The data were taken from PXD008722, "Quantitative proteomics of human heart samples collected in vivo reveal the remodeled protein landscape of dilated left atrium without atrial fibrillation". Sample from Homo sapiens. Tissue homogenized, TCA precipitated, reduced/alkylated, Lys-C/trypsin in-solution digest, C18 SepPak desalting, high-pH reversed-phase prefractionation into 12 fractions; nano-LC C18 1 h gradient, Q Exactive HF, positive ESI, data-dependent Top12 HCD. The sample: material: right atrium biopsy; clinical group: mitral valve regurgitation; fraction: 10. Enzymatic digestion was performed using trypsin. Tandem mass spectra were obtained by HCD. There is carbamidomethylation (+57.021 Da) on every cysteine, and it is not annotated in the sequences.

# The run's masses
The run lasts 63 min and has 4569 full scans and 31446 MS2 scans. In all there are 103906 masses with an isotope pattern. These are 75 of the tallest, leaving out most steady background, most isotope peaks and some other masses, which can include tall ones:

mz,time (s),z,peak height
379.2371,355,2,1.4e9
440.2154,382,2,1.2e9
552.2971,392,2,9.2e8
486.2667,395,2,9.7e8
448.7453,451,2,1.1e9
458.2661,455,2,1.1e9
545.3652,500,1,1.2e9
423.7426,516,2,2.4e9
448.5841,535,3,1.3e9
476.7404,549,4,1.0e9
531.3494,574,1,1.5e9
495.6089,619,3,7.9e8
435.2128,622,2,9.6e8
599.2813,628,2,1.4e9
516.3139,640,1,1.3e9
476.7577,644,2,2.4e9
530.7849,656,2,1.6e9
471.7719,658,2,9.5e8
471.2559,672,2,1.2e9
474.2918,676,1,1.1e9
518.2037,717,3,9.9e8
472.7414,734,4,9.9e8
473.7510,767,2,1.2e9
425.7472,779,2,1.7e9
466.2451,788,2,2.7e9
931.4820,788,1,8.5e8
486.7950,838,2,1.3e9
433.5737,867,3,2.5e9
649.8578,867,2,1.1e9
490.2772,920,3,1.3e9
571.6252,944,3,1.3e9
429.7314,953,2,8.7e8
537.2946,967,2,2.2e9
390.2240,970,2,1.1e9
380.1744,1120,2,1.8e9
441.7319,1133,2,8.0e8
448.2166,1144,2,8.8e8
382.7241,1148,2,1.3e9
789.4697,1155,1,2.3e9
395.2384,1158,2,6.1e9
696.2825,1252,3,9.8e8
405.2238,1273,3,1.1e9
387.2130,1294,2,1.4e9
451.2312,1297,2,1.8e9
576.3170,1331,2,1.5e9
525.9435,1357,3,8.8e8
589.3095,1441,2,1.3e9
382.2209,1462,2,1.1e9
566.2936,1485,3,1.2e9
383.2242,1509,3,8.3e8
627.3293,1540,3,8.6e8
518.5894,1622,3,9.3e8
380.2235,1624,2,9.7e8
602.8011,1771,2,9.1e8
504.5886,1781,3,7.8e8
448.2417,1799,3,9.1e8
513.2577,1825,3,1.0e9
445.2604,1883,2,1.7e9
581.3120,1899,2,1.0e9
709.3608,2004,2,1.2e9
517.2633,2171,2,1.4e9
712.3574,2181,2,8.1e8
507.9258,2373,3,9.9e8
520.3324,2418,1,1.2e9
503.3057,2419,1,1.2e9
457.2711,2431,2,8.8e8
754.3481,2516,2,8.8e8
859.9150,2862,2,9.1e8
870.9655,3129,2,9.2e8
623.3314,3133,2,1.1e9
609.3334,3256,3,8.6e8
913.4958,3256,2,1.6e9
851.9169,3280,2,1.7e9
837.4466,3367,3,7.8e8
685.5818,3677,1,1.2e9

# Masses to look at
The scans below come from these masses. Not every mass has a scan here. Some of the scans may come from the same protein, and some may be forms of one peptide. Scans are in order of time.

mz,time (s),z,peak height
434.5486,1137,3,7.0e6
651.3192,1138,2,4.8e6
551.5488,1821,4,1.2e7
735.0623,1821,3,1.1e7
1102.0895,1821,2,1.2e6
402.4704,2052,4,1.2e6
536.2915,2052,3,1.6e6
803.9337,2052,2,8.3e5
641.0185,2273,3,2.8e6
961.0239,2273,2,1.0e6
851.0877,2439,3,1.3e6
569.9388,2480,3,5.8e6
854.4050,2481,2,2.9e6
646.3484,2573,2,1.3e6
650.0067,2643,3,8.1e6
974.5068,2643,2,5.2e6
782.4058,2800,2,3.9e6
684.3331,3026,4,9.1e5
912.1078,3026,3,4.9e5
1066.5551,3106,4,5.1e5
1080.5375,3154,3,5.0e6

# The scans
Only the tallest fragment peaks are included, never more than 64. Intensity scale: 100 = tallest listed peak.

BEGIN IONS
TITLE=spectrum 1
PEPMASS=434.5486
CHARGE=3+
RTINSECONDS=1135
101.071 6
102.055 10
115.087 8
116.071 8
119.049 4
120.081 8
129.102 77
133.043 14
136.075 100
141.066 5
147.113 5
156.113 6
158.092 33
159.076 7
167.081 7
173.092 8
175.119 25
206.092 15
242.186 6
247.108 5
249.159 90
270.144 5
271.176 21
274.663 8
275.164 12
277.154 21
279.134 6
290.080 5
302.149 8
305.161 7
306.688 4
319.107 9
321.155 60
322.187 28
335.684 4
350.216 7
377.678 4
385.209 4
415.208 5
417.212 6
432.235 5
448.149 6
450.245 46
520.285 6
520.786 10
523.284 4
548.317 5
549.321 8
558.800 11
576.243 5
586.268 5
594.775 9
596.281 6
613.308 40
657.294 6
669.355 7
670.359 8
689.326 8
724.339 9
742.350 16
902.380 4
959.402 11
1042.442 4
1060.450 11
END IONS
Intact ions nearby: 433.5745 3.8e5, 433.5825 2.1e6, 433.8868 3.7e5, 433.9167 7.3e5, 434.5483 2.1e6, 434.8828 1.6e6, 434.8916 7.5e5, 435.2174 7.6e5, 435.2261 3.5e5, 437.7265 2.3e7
Call: LKTGCEYQFR
ID confidence: confident, 99%
Other candidates: none
Identified fragments: 136.08 = Imm-Y; 450.25 = y3; 613.31 = y4; 158.09 = y1-NH3; 322.19 = y2; 175.12 = y1; 742.35 = y5; 133.04 = Imm-C(cam); 1060.45 = y8; 959.40 = y7; 102.06 = Imm-E; 724.34 = y5-H2O; 319.11 = int TGC; 594.78 = y9(2+); 120.08 = Imm-F; 689.33 = b6; 159.08 = int TG; 305.16 = y2-NH3; 448.15 = int TGCE; 242.19 = b2; 596.28 = y4-NH3; 101.07 = Imm-Q; 432.24 = y3-H2O; 290.08 = int CE; 586.27 = y9-NH3(2+); 141.07 = int TG-H2O; 902.38 = y6; 1042.44 = y8-H2O

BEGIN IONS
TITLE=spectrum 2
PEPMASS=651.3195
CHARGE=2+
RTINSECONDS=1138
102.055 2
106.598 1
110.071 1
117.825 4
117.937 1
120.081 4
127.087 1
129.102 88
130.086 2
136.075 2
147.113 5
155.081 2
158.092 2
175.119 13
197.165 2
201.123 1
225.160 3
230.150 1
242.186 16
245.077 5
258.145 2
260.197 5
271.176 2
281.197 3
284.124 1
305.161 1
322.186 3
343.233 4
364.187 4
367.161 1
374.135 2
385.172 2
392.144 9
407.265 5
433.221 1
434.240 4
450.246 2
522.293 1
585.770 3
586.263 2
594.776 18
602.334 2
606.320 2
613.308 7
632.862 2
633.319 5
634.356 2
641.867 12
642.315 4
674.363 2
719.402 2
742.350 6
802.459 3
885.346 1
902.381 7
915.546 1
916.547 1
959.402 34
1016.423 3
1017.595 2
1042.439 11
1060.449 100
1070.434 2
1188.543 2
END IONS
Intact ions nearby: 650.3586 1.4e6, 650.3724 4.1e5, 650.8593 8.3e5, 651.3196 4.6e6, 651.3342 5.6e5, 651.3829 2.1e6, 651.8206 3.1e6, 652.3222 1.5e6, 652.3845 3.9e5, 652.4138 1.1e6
The same neutral mass as scan 1, in a different charge state and at about the same time. Shared peaks include that scan's y2, y3, y4, y5, y6, y7, y8 and y9(2+).
Call: LKTGCEYQFR
ID confidence: confident, 99%
Other candidates: none
Identified fragments: 1060.45 = y8; 959.40 = y7; 594.78 = y9(2+); 242.19 = b2; 175.12 = y1; 1042.44 = y8-H2O; 613.31 = y4; 902.38 = y6; 742.35 = y5; 642.32 = p-H2O(2+); 120.08 = Imm-F; 343.23 = b3; 585.77 = y9-H2O(2+); 225.16 = b2-NH3; 322.19 = y2; 136.08 = Imm-Y; 1188.54 = y9; 586.26 = y9-NH3(2+); 450.25 = y3; 158.09 = y1-NH3; 102.06 = Imm-E; 433.22 = y3-NH3; 305.16 = y2-NH3; 885.35 = y6-NH3; 230.15 = int KT

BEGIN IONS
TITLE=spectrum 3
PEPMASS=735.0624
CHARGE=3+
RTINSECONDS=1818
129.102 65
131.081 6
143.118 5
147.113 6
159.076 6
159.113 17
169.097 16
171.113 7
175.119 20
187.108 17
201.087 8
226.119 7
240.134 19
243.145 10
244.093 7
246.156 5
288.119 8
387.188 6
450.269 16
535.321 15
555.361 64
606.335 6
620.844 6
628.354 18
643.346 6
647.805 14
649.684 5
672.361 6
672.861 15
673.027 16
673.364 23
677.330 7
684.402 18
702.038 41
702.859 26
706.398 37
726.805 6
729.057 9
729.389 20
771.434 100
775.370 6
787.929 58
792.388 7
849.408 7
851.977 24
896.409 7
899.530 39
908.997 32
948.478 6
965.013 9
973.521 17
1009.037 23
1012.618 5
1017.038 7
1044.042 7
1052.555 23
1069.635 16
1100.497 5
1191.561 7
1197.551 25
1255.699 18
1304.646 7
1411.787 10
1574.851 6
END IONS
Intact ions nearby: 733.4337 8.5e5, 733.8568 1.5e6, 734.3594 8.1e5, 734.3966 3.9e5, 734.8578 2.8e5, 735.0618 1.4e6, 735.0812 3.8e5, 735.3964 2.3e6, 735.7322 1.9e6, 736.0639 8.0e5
Call: VSAENKYGVGEGLKSEPIVAR
ID confidence: confident, 99%
Other candidates: none
Identified fragments: 771.43 = y7; 555.36 = y5; 787.93 = y15(2+); 702.04 = y20(3+); 899.53 = y8; 706.40 = y14(2+); 909.00 = y17(2+); 851.98 = y16(2+); 1052.56 = y20(2+); 673.36 = y19(3+) isotope; 1009.04 = y19(2+); 729.39 = p-NH3(3+); 175.12 = y1; 240.13 = b3-H2O; 628.35 = y12(2+); 1255.70 = y12; 684.40 = y6; 187.11 = b2; 159.11 = a2; 973.52 = y18(2+); 1069.64 = y10; 450.27 = y8(2+); 169.10 = b2-H2O; 673.03 = y19(3+); 535.32 = y10(2+); 243.15 = int NK; 1411.79 = y14; 729.06 = p-H2O(3+); 965.01 = y18-NH3(2+); 288.12 = int SAE; 201.09 = int AE; 1044.04 = y20-NH3(2+); 244.09 = int EN; 849.41 = b8; 792.39 = b7; 1304.65 = b13; 171.11 = int GL; 1191.56 = b12; 387.19 = b4; 1574.85 = y15; 948.48 = b9; 159.08 = int SA; 131.08 = int SA-CO; 143.12 = int GL-CO; 246.16 = y2; 1012.62 = y9

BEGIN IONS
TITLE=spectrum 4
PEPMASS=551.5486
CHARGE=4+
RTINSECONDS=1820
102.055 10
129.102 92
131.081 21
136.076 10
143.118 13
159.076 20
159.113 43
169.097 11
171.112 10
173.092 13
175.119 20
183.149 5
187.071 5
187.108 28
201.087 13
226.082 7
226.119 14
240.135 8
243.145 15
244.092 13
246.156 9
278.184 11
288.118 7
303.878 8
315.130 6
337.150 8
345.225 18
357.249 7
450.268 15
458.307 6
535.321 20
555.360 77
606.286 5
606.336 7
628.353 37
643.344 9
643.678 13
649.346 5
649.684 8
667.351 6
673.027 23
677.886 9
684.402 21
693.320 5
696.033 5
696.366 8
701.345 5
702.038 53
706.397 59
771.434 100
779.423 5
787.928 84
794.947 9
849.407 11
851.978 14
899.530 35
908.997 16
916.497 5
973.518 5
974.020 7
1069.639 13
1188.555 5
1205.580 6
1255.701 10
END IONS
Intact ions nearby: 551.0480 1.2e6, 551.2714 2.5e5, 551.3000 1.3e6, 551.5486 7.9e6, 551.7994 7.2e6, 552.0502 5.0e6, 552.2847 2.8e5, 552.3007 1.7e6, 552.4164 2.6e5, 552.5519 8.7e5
The same neutral mass as scan 3, at another charge and at about the same time. Recurring here: that scan's y12(2+), y14(2+), y15(2+), y16(2+), y17(2+), y18(2+), y19(3+) and y20(3+).
Call: VSAENKYGVGEGLKSEPIVAR
ID confidence: confident, 99%
Other candidates: none
Identified fragments: 771.43 = y7; 787.93 = y15(2+); 555.36 = y5; 706.40 = y14(2+); 702.04 = y20(3+); 159.11 = a2; 628.35 = y12(2+); 899.53 = y8; 187.11 = b2; 673.03 = y19(3+); 131.08 = int SA-CO; 684.40 = y6; 159.08 = int SA; 535.32 = y10(2+); 175.12 = y1; 345.23 = y3; 909.00 = y17(2+); 450.27 = y8(2+); 243.15 = int NK; 851.98 = y16(2+); 201.09 = int AE; 143.12 = int GL-CO; 173.09 = int AE-CO; 1069.64 = y10; 244.09 = int EN; 169.10 = b2-H2O; 278.18 = y5(2+); 849.41 = b8; 171.11 = int GL; 136.08 = Imm-Y; 102.06 = Imm-E; 1255.70 = y12; 677.89 = y13(2+); 246.16 = y2; 240.14 = b3-H2O; 649.68 = y18(3+) isotope; 288.12 = int SAE; 974.02 = y18(2+) isotope; 226.08 = int EN-H2O; 606.34 = y17(3+); 315.13 = int AEN; 458.31 = y4; 779.42 = y15-NH3(2+); 973.52 = y18(2+); 187.07 = int GE; 649.35 = y18(3+)

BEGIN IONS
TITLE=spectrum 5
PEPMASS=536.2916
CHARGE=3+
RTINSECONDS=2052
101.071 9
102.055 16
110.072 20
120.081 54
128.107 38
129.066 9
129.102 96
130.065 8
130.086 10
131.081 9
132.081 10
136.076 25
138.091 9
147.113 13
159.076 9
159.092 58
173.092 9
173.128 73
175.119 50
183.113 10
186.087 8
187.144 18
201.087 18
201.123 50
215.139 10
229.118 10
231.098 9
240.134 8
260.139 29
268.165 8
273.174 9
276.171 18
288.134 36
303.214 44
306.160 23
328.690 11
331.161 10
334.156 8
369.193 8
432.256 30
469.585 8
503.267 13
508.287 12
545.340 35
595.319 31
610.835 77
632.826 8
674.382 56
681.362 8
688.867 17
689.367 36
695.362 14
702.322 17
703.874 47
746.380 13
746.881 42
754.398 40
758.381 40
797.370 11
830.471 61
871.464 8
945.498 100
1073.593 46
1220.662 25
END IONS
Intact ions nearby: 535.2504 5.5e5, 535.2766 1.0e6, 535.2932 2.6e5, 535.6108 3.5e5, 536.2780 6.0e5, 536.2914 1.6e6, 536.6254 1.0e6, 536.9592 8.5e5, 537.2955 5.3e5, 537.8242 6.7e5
Call: VTWFKDGVEIEKR
ID confidence: confident, 99%
Other candidates: none
Identified fragments: 945.50 = y8; 610.84 = y10(2+); 173.13 = a2; 830.47 = y7; 159.09 = Imm-W; 674.38 = y5; 120.08 = Imm-F; 175.12 = y1; 201.12 = b2; 703.87 = y11(2+); 1073.59 = y9; 303.21 = y2; 754.40 = y12(2+); 288.13 = int TW; 545.34 = y4; 432.26 = y3; 260.14 = int TW-CO; 1220.66 = y10; 306.16 = int WF-CO; 276.17 = int FK; 102.06 = Imm-E; 695.36 = y11-NH3(2+); 503.27 = y12(3+); 328.69 = y5-H2O(2+); 183.11 = b2-H2O; 229.12 = int VE; 273.17 = y4(2+); 369.19 = b3-H2O; 469.59 = y11(3+); 334.16 = int WF

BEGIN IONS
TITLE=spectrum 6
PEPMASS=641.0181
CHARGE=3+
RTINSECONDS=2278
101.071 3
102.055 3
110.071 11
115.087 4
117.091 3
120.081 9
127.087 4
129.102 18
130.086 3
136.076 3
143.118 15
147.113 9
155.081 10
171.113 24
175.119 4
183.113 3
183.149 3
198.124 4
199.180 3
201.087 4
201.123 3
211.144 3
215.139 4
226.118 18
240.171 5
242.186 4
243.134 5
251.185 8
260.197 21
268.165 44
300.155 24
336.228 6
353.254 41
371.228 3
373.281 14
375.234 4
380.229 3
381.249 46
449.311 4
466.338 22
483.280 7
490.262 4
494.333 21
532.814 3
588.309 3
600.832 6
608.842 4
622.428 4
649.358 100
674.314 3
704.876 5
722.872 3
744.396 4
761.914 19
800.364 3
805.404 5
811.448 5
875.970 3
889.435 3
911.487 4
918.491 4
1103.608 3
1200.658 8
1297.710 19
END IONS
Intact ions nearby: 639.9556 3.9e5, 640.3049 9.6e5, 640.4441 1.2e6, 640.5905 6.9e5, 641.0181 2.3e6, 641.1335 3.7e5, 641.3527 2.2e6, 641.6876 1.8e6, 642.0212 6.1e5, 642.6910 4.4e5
Call: VAEVPQPPGKITVDDVTR
ID confidence: confident, 99%
Other candidates: none
Identified fragments: 649.36 = y12(2+); 300.16 = b3; 171.11 = b2; 1297.71 = y12; 761.91 = y14(2+); 143.12 = a2; 1200.66 = y11; 600.83 = y11(2+); 811.45 = y15(2+); 805.40 = y7; 704.88 = y13-NH3(2+); 490.26 = y4; 918.49 = y8; 375.23 = y3; 911.49 = y17(2+); 175.12 = y1; 875.97 = y16(2+); 1103.61 = y10; 102.06 = Imm-E; 380.23 = int PPGK; 101.07 = Imm-Q

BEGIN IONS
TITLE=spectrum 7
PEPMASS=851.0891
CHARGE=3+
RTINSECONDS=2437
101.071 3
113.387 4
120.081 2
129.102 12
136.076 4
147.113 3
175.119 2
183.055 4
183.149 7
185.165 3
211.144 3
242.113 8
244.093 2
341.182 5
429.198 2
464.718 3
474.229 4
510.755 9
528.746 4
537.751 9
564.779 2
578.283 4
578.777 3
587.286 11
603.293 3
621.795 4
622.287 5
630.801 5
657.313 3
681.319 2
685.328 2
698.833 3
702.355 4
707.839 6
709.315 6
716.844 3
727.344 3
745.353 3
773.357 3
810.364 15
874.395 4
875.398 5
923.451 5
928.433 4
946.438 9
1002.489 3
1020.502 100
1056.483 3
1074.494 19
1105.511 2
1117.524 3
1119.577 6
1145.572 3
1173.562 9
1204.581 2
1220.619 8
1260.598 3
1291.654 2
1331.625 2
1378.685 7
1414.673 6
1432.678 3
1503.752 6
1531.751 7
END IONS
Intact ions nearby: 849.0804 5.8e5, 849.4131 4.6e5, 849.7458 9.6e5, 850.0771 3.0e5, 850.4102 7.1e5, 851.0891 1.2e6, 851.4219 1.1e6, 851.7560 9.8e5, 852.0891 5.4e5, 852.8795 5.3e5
Call: ETSRPNW(+3.99)AQVSATVPITSCSVEK
ID confidence: fairly confident, 90%
Other candidates: none
Identified fragments: 1020.50 = y9; 1074.49 = b9; 810.36 = y7; 129.10 = y1-H2O; 587.29 = b10(2+); 946.44 = b8; 1173.56 = b10; 510.76 = y9(2+); 537.75 = b9(2+); 1220.62 = y11; 183.15 = int PI-CO; 1531.75 = b14; 1378.69 = y13; 1414.67 = b13-H2O; 707.84 = b13-H2O(2+); 709.32 = y6; 1119.58 = y10; 1503.75 = a14; 875.40 = b7; 622.29 = y5; 923.45 = y8; 630.80 = b11(2+); 621.80 = b11-H2O(2+); 928.43 = b8-H2O; 528.75 = b9-H2O(2+); 474.23 = b4; 578.28 = b10-H2O(2+); 211.14 = int PI; 1002.49 = y9-H2O; 1260.60 = b11; 147.11 = y1; 1056.48 = b9-H2O; 657.31 = b12-H2O(2+); 578.78 = b10-NH3(2+); 1145.57 = a10; 1432.68 = b13; 716.84 = b13(2+); 464.72 = b8-H2O(2+); 101.07 = Imm-Q; 685.33 = b6; 1291.65 = y12; 1331.63 = b12; 429.20 = b7-H2O(2+)

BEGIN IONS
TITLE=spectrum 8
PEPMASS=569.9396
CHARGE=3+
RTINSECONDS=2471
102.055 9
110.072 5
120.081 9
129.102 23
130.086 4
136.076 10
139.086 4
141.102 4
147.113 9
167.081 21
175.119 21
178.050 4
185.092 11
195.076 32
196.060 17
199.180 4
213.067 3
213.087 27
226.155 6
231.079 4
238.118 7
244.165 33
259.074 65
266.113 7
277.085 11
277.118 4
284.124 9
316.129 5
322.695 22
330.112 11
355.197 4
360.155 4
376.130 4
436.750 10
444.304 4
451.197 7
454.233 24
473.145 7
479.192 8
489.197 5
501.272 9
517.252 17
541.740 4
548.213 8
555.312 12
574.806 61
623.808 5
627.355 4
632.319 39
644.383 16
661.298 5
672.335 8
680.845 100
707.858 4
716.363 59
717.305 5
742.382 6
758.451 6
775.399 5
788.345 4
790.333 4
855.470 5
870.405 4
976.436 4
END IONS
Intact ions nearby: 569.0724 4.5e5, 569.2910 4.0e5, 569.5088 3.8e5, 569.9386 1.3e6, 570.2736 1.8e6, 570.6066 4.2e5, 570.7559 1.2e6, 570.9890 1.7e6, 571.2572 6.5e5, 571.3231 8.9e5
Call: EM(+15.99)APDFELDAELRR
ID confidence: confident, 99%
Other candidates: none
Identified fragments: 680.85 = y11(2+); 259.07 = b2-H2O; 574.81 = y9(2+); 716.36 = y12(2+); 632.32 = y10(2+); 213.09 = b2-CH4SO; 454.23 = y11(3+); 322.70 = y5(2+); 175.12 = y1; 644.38 = y5; 330.11 = b3-H2O; 277.09 = b2; 436.75 = y7(2+); 501.27 = y8(2+); 120.08 = Imm-F; 102.06 = a1; 284.12 = b3-CH4SO; 672.34 = y11-NH3(2+); 742.38 = y6-NH3; 489.20 = int PDFE; 316.13 = int M(+15.99)AP; 855.47 = y7-NH3; 717.31 = int PDFELD; 623.81 = y10-NH3(2+); 360.16 = int PDF; 444.30 = y3; 627.36 = y5-NH3; 707.86 = y12-NH3(2+); 277.12 = int FE

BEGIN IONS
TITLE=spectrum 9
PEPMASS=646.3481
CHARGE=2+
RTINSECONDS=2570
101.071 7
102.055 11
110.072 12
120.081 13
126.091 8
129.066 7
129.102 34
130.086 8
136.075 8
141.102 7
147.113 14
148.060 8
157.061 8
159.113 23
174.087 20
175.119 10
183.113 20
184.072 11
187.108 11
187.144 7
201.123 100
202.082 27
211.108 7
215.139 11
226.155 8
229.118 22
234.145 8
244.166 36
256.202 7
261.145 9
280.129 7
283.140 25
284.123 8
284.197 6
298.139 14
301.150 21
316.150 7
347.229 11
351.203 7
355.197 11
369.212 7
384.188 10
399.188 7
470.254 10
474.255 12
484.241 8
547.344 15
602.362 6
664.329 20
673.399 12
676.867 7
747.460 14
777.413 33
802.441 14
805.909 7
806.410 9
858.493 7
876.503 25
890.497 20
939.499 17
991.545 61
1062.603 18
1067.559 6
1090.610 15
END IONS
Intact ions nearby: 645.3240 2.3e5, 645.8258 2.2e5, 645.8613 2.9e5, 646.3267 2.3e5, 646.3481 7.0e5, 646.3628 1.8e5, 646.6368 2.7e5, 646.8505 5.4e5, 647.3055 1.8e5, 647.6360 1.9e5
Call: NSVTLIW(+3.99)TEPK
ID confidence: fairly confident, 90%
Other candidates: none
Identified fragments: 991.55 = y8; 244.17 = y2; 129.10 = y1-H2O; 777.41 = y6; 202.08 = b2; 283.14 = b3-H2O; 301.15 = b3; 890.50 = y7; 174.09 = a2; 664.33 = y5; 1090.61 = y9; 147.11 = y1; 474.26 = y4; 102.06 = Imm-E; 355.20 = y3-H2O; 184.07 = b2-H2O; 384.19 = b4-H2O; 226.16 = y2-H2O; 284.12 = b3-NH3; 130.09 = y1-NH3

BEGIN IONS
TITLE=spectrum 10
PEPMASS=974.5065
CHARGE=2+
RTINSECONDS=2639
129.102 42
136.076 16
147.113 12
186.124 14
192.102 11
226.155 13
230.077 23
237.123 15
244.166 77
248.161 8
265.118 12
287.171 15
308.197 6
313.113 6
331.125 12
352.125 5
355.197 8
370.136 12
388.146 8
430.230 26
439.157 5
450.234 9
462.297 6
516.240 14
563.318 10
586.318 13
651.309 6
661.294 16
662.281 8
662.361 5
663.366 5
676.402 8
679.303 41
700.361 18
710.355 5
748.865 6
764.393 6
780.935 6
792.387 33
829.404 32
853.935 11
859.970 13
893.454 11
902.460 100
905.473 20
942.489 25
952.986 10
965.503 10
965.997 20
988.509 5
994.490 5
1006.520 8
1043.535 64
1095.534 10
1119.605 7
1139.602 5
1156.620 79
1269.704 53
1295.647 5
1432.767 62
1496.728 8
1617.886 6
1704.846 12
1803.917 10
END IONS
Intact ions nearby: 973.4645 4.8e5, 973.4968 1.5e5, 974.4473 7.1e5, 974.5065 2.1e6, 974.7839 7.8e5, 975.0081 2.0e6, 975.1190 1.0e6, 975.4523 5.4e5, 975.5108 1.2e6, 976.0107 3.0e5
Call: NDTGKYILTIENGVGEPK
ID confidence: confident, 99%
Other candidates: none
Identified fragments: 1156.62 = y11; 244.17 = y2; 1043.54 = y10; 1432.77 = y13; 1269.70 = y12; 129.10 = y1-H2O; 679.30 = b6; 792.39 = b7; 829.40 = y8; 430.23 = y4; 942.49 = y9; 230.08 = b2; 905.47 = b8; 966.00 = p-NH3(2+); 700.36 = y7; 661.29 = b6-H2O; 136.08 = Imm-Y; 287.17 = int TGK; 186.12 = int GK; 516.24 = b5; 226.16 = y2-H2O; 859.97 = y16(2+); 586.32 = y6; 370.14 = b4-H2O; 331.13 = b3; 1704.85 = b16; 147.11 = y1; 965.50 = p-H2O(2+); 450.23 = int TGKY; 1006.52 = b9; 388.15 = b4; 662.28 = b6-NH3; 355.20 = y3-H2O; 1119.61 = b10; 313.11 = b3-H2O; 764.39 = a7; 1617.89 = y15; 651.31 = a6; 780.94 = y14(2+); 988.51 = b9-H2O; 1139.60 = y11-NH3; 710.36 = b13(2+)

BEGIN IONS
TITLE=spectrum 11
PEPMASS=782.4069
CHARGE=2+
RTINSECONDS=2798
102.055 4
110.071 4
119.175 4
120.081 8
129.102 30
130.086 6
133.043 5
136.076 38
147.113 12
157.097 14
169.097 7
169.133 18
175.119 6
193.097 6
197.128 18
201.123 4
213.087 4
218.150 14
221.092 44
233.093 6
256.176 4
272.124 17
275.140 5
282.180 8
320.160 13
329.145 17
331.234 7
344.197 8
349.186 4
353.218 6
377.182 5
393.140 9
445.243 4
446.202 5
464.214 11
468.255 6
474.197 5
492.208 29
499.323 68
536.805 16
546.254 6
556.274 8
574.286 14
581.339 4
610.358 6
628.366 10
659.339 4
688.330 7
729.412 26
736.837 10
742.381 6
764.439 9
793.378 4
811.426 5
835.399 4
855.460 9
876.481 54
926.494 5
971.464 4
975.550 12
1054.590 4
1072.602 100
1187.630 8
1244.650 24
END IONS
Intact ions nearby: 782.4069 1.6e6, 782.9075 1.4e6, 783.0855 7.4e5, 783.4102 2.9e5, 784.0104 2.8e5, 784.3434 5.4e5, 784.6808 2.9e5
Call: YGVGDPVFTEPAIAK
ID confidence: confident, 99%
Other candidates: none
Identified fragments: 1072.60 = y10; 499.32 = y5; 876.48 = y8; 221.09 = b2; 136.08 = Imm-Y; 129.10 = y1-H2O; 492.21 = b5; 729.41 = y7; 1244.65 = y12; 169.13 = int PV-CO; 197.13 = int PV; 329.15 = int GVGD; 272.12 = int VGD; 536.81 = y10(2+); 218.15 = y2; 574.29 = int PVFTE; 157.10 = int GV; 320.16 = b3; 975.55 = y9; 147.11 = y1; 464.21 = a5; 628.37 = y6; 120.08 = Imm-F; 282.18 = int PAI; 1187.63 = y11; 344.20 = int PVF; 331.23 = y3; 169.10 = int PA; 688.33 = b7; 353.22 = int PAIA; 610.36 = y6-H2O; 193.10 = a2; 130.09 = y1-NH3; 377.18 = b4; 474.20 = b5-H2O; 445.24 = int PVFT; 201.12 = y2-NH3; 102.06 = Imm-E; 349.19 = a4; 1054.59 = y10-H2O; 213.09 = int DP; 835.40 = b8

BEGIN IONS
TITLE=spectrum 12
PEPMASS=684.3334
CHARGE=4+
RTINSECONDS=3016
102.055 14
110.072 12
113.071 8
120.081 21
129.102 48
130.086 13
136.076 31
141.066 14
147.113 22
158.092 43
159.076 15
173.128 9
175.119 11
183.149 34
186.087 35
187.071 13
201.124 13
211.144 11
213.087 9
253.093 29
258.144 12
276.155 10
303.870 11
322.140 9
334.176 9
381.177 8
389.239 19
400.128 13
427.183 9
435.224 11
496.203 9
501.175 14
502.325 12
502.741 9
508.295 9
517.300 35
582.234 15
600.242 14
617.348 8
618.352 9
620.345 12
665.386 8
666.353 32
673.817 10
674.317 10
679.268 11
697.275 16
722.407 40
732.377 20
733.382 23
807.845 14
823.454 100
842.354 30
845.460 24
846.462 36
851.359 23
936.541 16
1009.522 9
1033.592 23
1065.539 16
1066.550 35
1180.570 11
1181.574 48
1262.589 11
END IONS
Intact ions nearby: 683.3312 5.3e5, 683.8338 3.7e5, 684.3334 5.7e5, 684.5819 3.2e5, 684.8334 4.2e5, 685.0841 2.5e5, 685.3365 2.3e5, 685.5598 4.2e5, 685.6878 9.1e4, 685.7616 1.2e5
Call: DHM(+15.99)TVSW(+3.99)KPPADDGGSPITGYLLEK
ID confidence: leaning, 75%
Other candidates: something unlisted [doubtful, 25%]
Identified fragments: 823.45 = y7; 129.10 = y1-H2O; 722.41 = y6; 517.30 = y9(2+); 183.15 = int PI-CO; 136.08 = Imm-Y; 842.35 = b16-H2O(2+); 253.09 = b2; 1033.59 = y9; 851.36 = b16(2+); 147.11 = y1; 389.24 = y3; 936.54 = y8; 582.23 = b5-H2O; 159.08 = int TG; 600.24 = b5; 807.85 = b15(2+); 501.18 = b4; 141.07 = int TG-H2O; 102.06 = Imm-E; 201.12 = int TV; 400.13 = b3; 130.09 = y1-NH3; 187.07 = int AD; 110.07 = Imm-H; 502.33 = y4; 258.14 = y2-H2O; 435.22 = int ITGY; 211.14 = int PI; 276.16 = y2; 496.20 = int PPADD; 322.14 = int TGY; 334.18 = int GYL; 508.30 = y9-H2O(2+); 173.13 = int TV-CO; 665.39 = y5; 381.18 = int PPAD

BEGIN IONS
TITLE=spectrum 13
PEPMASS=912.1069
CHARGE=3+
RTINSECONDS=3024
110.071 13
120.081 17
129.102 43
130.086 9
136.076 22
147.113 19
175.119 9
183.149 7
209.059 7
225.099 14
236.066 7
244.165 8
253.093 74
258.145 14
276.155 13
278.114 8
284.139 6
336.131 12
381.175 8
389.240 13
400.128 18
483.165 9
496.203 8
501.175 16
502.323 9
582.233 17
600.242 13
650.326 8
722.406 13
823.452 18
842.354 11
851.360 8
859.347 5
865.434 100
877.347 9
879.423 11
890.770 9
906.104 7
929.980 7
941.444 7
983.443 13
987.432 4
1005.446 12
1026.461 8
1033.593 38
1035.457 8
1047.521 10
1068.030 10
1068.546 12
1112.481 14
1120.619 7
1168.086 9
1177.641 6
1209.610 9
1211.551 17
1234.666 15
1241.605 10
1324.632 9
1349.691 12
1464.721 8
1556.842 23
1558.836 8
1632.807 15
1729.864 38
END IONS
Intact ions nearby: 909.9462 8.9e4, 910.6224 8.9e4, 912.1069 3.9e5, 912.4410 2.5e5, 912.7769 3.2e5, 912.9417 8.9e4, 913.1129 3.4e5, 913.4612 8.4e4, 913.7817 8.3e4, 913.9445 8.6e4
Call: DHM(+15.99)TVSW(+3.99)KPPADDGGSPITGYLLEK
ID confidence: fairly confident, 90%
Other candidates: none
Identified fragments: 865.43 = y17(2+); 253.09 = b2; 129.10 = y1-H2O; 1729.86 = y17; 1033.59 = y9; 136.08 = Imm-Y; 147.11 = y1; 823.45 = y7; 400.13 = b3; 582.23 = b5-H2O; 501.18 = b4; 1234.67 = y12; 1632.81 = y16; 258.15 = y2-H2O; 225.10 = a2; 389.24 = y3; 110.07 = Imm-H; 600.24 = b5; 722.41 = y6; 276.16 = y2; 1005.45 = b8; 336.13 = b3-CH4SO; 1349.69 = y13; 842.35 = b16-H2O(2+); 1068.03 = y20(2+); 1241.61 = y23(2+); 130.09 = y1-NH3; 890.77 = p-CH4SO(3+); 1168.09 = y22(2+); 483.17 = b4-H2O; 877.35 = b7; 1209.61 = y23-CH4SO(2+); 502.32 = y4; 278.11 = int SW(+3.99); 381.18 = int PPAD; 496.20 = int PPADD; 851.36 = b16(2+); 1026.46 = b20-H2O(2+); 1035.46 = b20(2+); 1464.72 = y14; 941.44 = b8-CH4SO; 906.10 = p-H2O(3+); 1120.62 = y10; 1177.64 = y11; 859.35 = b7-H2O; 987.43 = b8-H2O

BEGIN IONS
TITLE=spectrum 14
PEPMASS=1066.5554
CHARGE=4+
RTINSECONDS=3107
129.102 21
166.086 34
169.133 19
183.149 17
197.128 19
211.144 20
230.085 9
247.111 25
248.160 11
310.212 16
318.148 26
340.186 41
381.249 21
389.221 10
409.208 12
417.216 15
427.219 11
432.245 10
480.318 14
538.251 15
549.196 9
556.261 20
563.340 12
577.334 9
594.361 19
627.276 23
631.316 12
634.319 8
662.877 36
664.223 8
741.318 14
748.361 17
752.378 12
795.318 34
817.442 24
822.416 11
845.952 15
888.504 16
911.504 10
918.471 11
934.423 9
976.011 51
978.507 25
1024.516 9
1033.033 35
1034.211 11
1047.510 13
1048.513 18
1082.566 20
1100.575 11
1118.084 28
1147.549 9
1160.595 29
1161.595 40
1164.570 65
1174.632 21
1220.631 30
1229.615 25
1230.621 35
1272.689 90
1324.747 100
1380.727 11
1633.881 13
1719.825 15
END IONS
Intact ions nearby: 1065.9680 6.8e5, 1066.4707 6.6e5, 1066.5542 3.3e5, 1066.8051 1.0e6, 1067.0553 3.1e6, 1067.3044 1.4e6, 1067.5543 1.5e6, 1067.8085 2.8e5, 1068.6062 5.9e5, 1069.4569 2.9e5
Call: VM(+15.99)AVNKYGVGEPLESEPVLAVNPYGPPDPPKNPEVTTITK
ID confidence: confident, 99%
Other candidates: none
Identified fragments: 1324.75 = y12; 1272.69 = y24(2+); 1164.57 = b11; 976.01 = y18(2+); 340.19 = int EPL; 662.88 = y12(2+); 1033.03 = y19(2+); 1118.08 = y21(2+); 318.15 = b3; 978.51 = b9; 247.11 = b2; 817.44 = y15(2+); 627.28 = int PYGPPD; 1174.63 = y22(2+); 381.25 = int PVLA; 129.10 = y1-H2O; 1082.57 = y20(2+); 211.14 = int PL; 556.26 = int PLESE; 197.13 = int PV; 594.36 = int PVLAVN; 169.13 = int PV-CO; 183.15 = int PL-CO; 310.21 = int PVL; 888.50 = y8; 1719.83 = b16; 845.95 = y16(2+); 417.22 = b4; 480.32 = int PVLAV; 1633.88 = y15; 752.38 = b14(2+); 563.34 = y5; 631.32 = b12(2+); 427.22 = int PLES; 1100.58 = b11-CH4SO; 248.16 = y2; 1380.73 = y26(2+); 822.42 = b7; 389.22 = a4; 1024.52 = y19-NH3(2+); 1147.55 = b11-NH3

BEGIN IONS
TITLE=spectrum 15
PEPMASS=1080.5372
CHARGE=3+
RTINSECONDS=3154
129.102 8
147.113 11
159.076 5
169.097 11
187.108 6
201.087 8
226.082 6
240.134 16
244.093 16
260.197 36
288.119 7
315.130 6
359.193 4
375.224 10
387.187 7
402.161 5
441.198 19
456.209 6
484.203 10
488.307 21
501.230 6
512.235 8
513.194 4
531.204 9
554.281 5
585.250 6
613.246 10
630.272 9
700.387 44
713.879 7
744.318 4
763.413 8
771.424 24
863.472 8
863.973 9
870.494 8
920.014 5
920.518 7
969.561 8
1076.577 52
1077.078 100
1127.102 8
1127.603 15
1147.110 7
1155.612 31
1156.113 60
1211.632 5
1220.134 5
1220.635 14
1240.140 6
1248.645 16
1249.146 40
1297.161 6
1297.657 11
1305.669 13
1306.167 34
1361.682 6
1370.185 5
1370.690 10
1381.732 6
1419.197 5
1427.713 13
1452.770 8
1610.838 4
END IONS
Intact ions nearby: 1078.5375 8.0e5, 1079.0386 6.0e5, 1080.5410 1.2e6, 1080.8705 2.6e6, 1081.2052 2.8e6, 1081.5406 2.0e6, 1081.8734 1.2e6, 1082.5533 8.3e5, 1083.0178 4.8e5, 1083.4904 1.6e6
Call: VSAENENGEGTPSEITVVARDDVVAPDLDLK
ID confidence: confident, 99%
Other candidates: none
Identified fragments: 1077.08 = y20(2+) isotope; 1156.11 = y22(2+) isotope; 1076.58 = y20(2+); 700.39 = y6; 1249.15 = y24(2+) isotope; 260.20 = y2; 1306.17 = y25(2+) isotope; 1155.61 = y22(2+); 771.42 = y7; 488.31 = y4; 441.20 = int PDLD; 240.13 = b3-H2O; 1248.65 = y24(2+); 244.09 = int EN; 1127.60 = y21(2+) isotope; 1220.64 = y23(2+) isotope; 1305.67 = y25(2+); 1297.66 = y25-NH3(2+) isotope; 169.10 = b2-H2O; 147.11 = y1; 1370.69 = y26(2+) isotope; 375.22 = y3; 484.20 = b5-NH3; 613.25 = b6-NH3; 863.97 = y16(2+) isotope; 630.27 = b6; 763.41 = y14(2+); 870.49 = y8; 1127.10 = y21(2+); 129.10 = y1-H2O; 969.56 = y9; 863.47 = y16(2+); 201.09 = int AE; 387.19 = b4; 288.12 = int SAE; 920.52 = y17(2+) isotope; 713.88 = y13(2+); 1297.16 = y25-NH3(2+); 315.13 = int AEN; 501.23 = b5; 187.11 = b2; 1240.14 = y24-NH3(2+); 1361.68 = y26-NH3(2+); 226.08 = int EN-H2O; 1220.13 = y23(2+); 920.01 = y17(2+); 554.28 = int PDLDL; 402.16 = int SAEN; 159.08 = int SA; 1370.19 = y26(2+); 744.32 = b7; 359.19 = a4

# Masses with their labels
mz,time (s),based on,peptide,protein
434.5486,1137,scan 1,LKTGCEYQFR,TTN
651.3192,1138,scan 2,LKTGCEYQFR,TTN
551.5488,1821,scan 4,VSAENKYGVGEGLKSEPIVAR,TTN
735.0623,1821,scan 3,VSAENKYGVGEGLKSEPIVAR,TTN
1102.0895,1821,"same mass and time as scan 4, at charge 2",VSAENKYGVGEGLKSEPIVAR,TTN
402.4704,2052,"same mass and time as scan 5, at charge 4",VTWFKDGVEIEKR,TTN
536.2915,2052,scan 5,VTWFKDGVEIEKR,TTN
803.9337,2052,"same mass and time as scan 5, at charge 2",VTWFKDGVEIEKR,TTN
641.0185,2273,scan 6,VAEVPQPPGKITVDDVTR,TTN
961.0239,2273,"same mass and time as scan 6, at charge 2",VAEVPQPPGKITVDDVTR,TTN
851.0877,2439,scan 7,ETSRPNW(+3.99)AQVSATVPITSCSVEK,TTN
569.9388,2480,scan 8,EM(+15.99)APDFELDAELRR,TTN
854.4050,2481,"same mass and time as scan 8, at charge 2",EM(+15.99)APDFELDAELRR,TTN
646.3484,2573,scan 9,NSVTLIW(+3.99)TEPK,TTN
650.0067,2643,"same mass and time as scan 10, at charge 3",NDTGKYILTIENGVGEPK,TTN
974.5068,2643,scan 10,NDTGKYILTIENGVGEPK,TTN
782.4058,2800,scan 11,YGVGDPVFTEPAIAK,TTN
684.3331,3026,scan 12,DHM(+15.99)TVSW(+3.99)KPPADDGGSPITGYLLEK (uncertain),"TTN, if the peptide is right"
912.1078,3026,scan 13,DHM(+15.99)TVSW(+3.99)KPPADDGGSPITGYLLEK,TTN
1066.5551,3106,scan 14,VM(+15.99)AVNKYGVGEPLESEPVLAVNPYGPPDPPKNPEVTTITK,TTN
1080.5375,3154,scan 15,VSAENENGEGTPSEITVVARDDVVAPDLDLK,TTN

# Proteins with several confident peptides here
- Scans 1, 2, 3, 4, 5, 6, 7, 8, 9, 10, 11, 13, 14 and 15: 12 peptides of Titin (TTN, Q8WZ42). These scans cover residues 20356-20378, 20395-20409, 20429-20453, 20882-20912, 21077-21097, 21215-21225, 21698-21711, 22556-22595, 23232-23241, 24054-24071, 28264-28281 and 28917-28929 of its 34350 residues. Scan 12 may belong here too.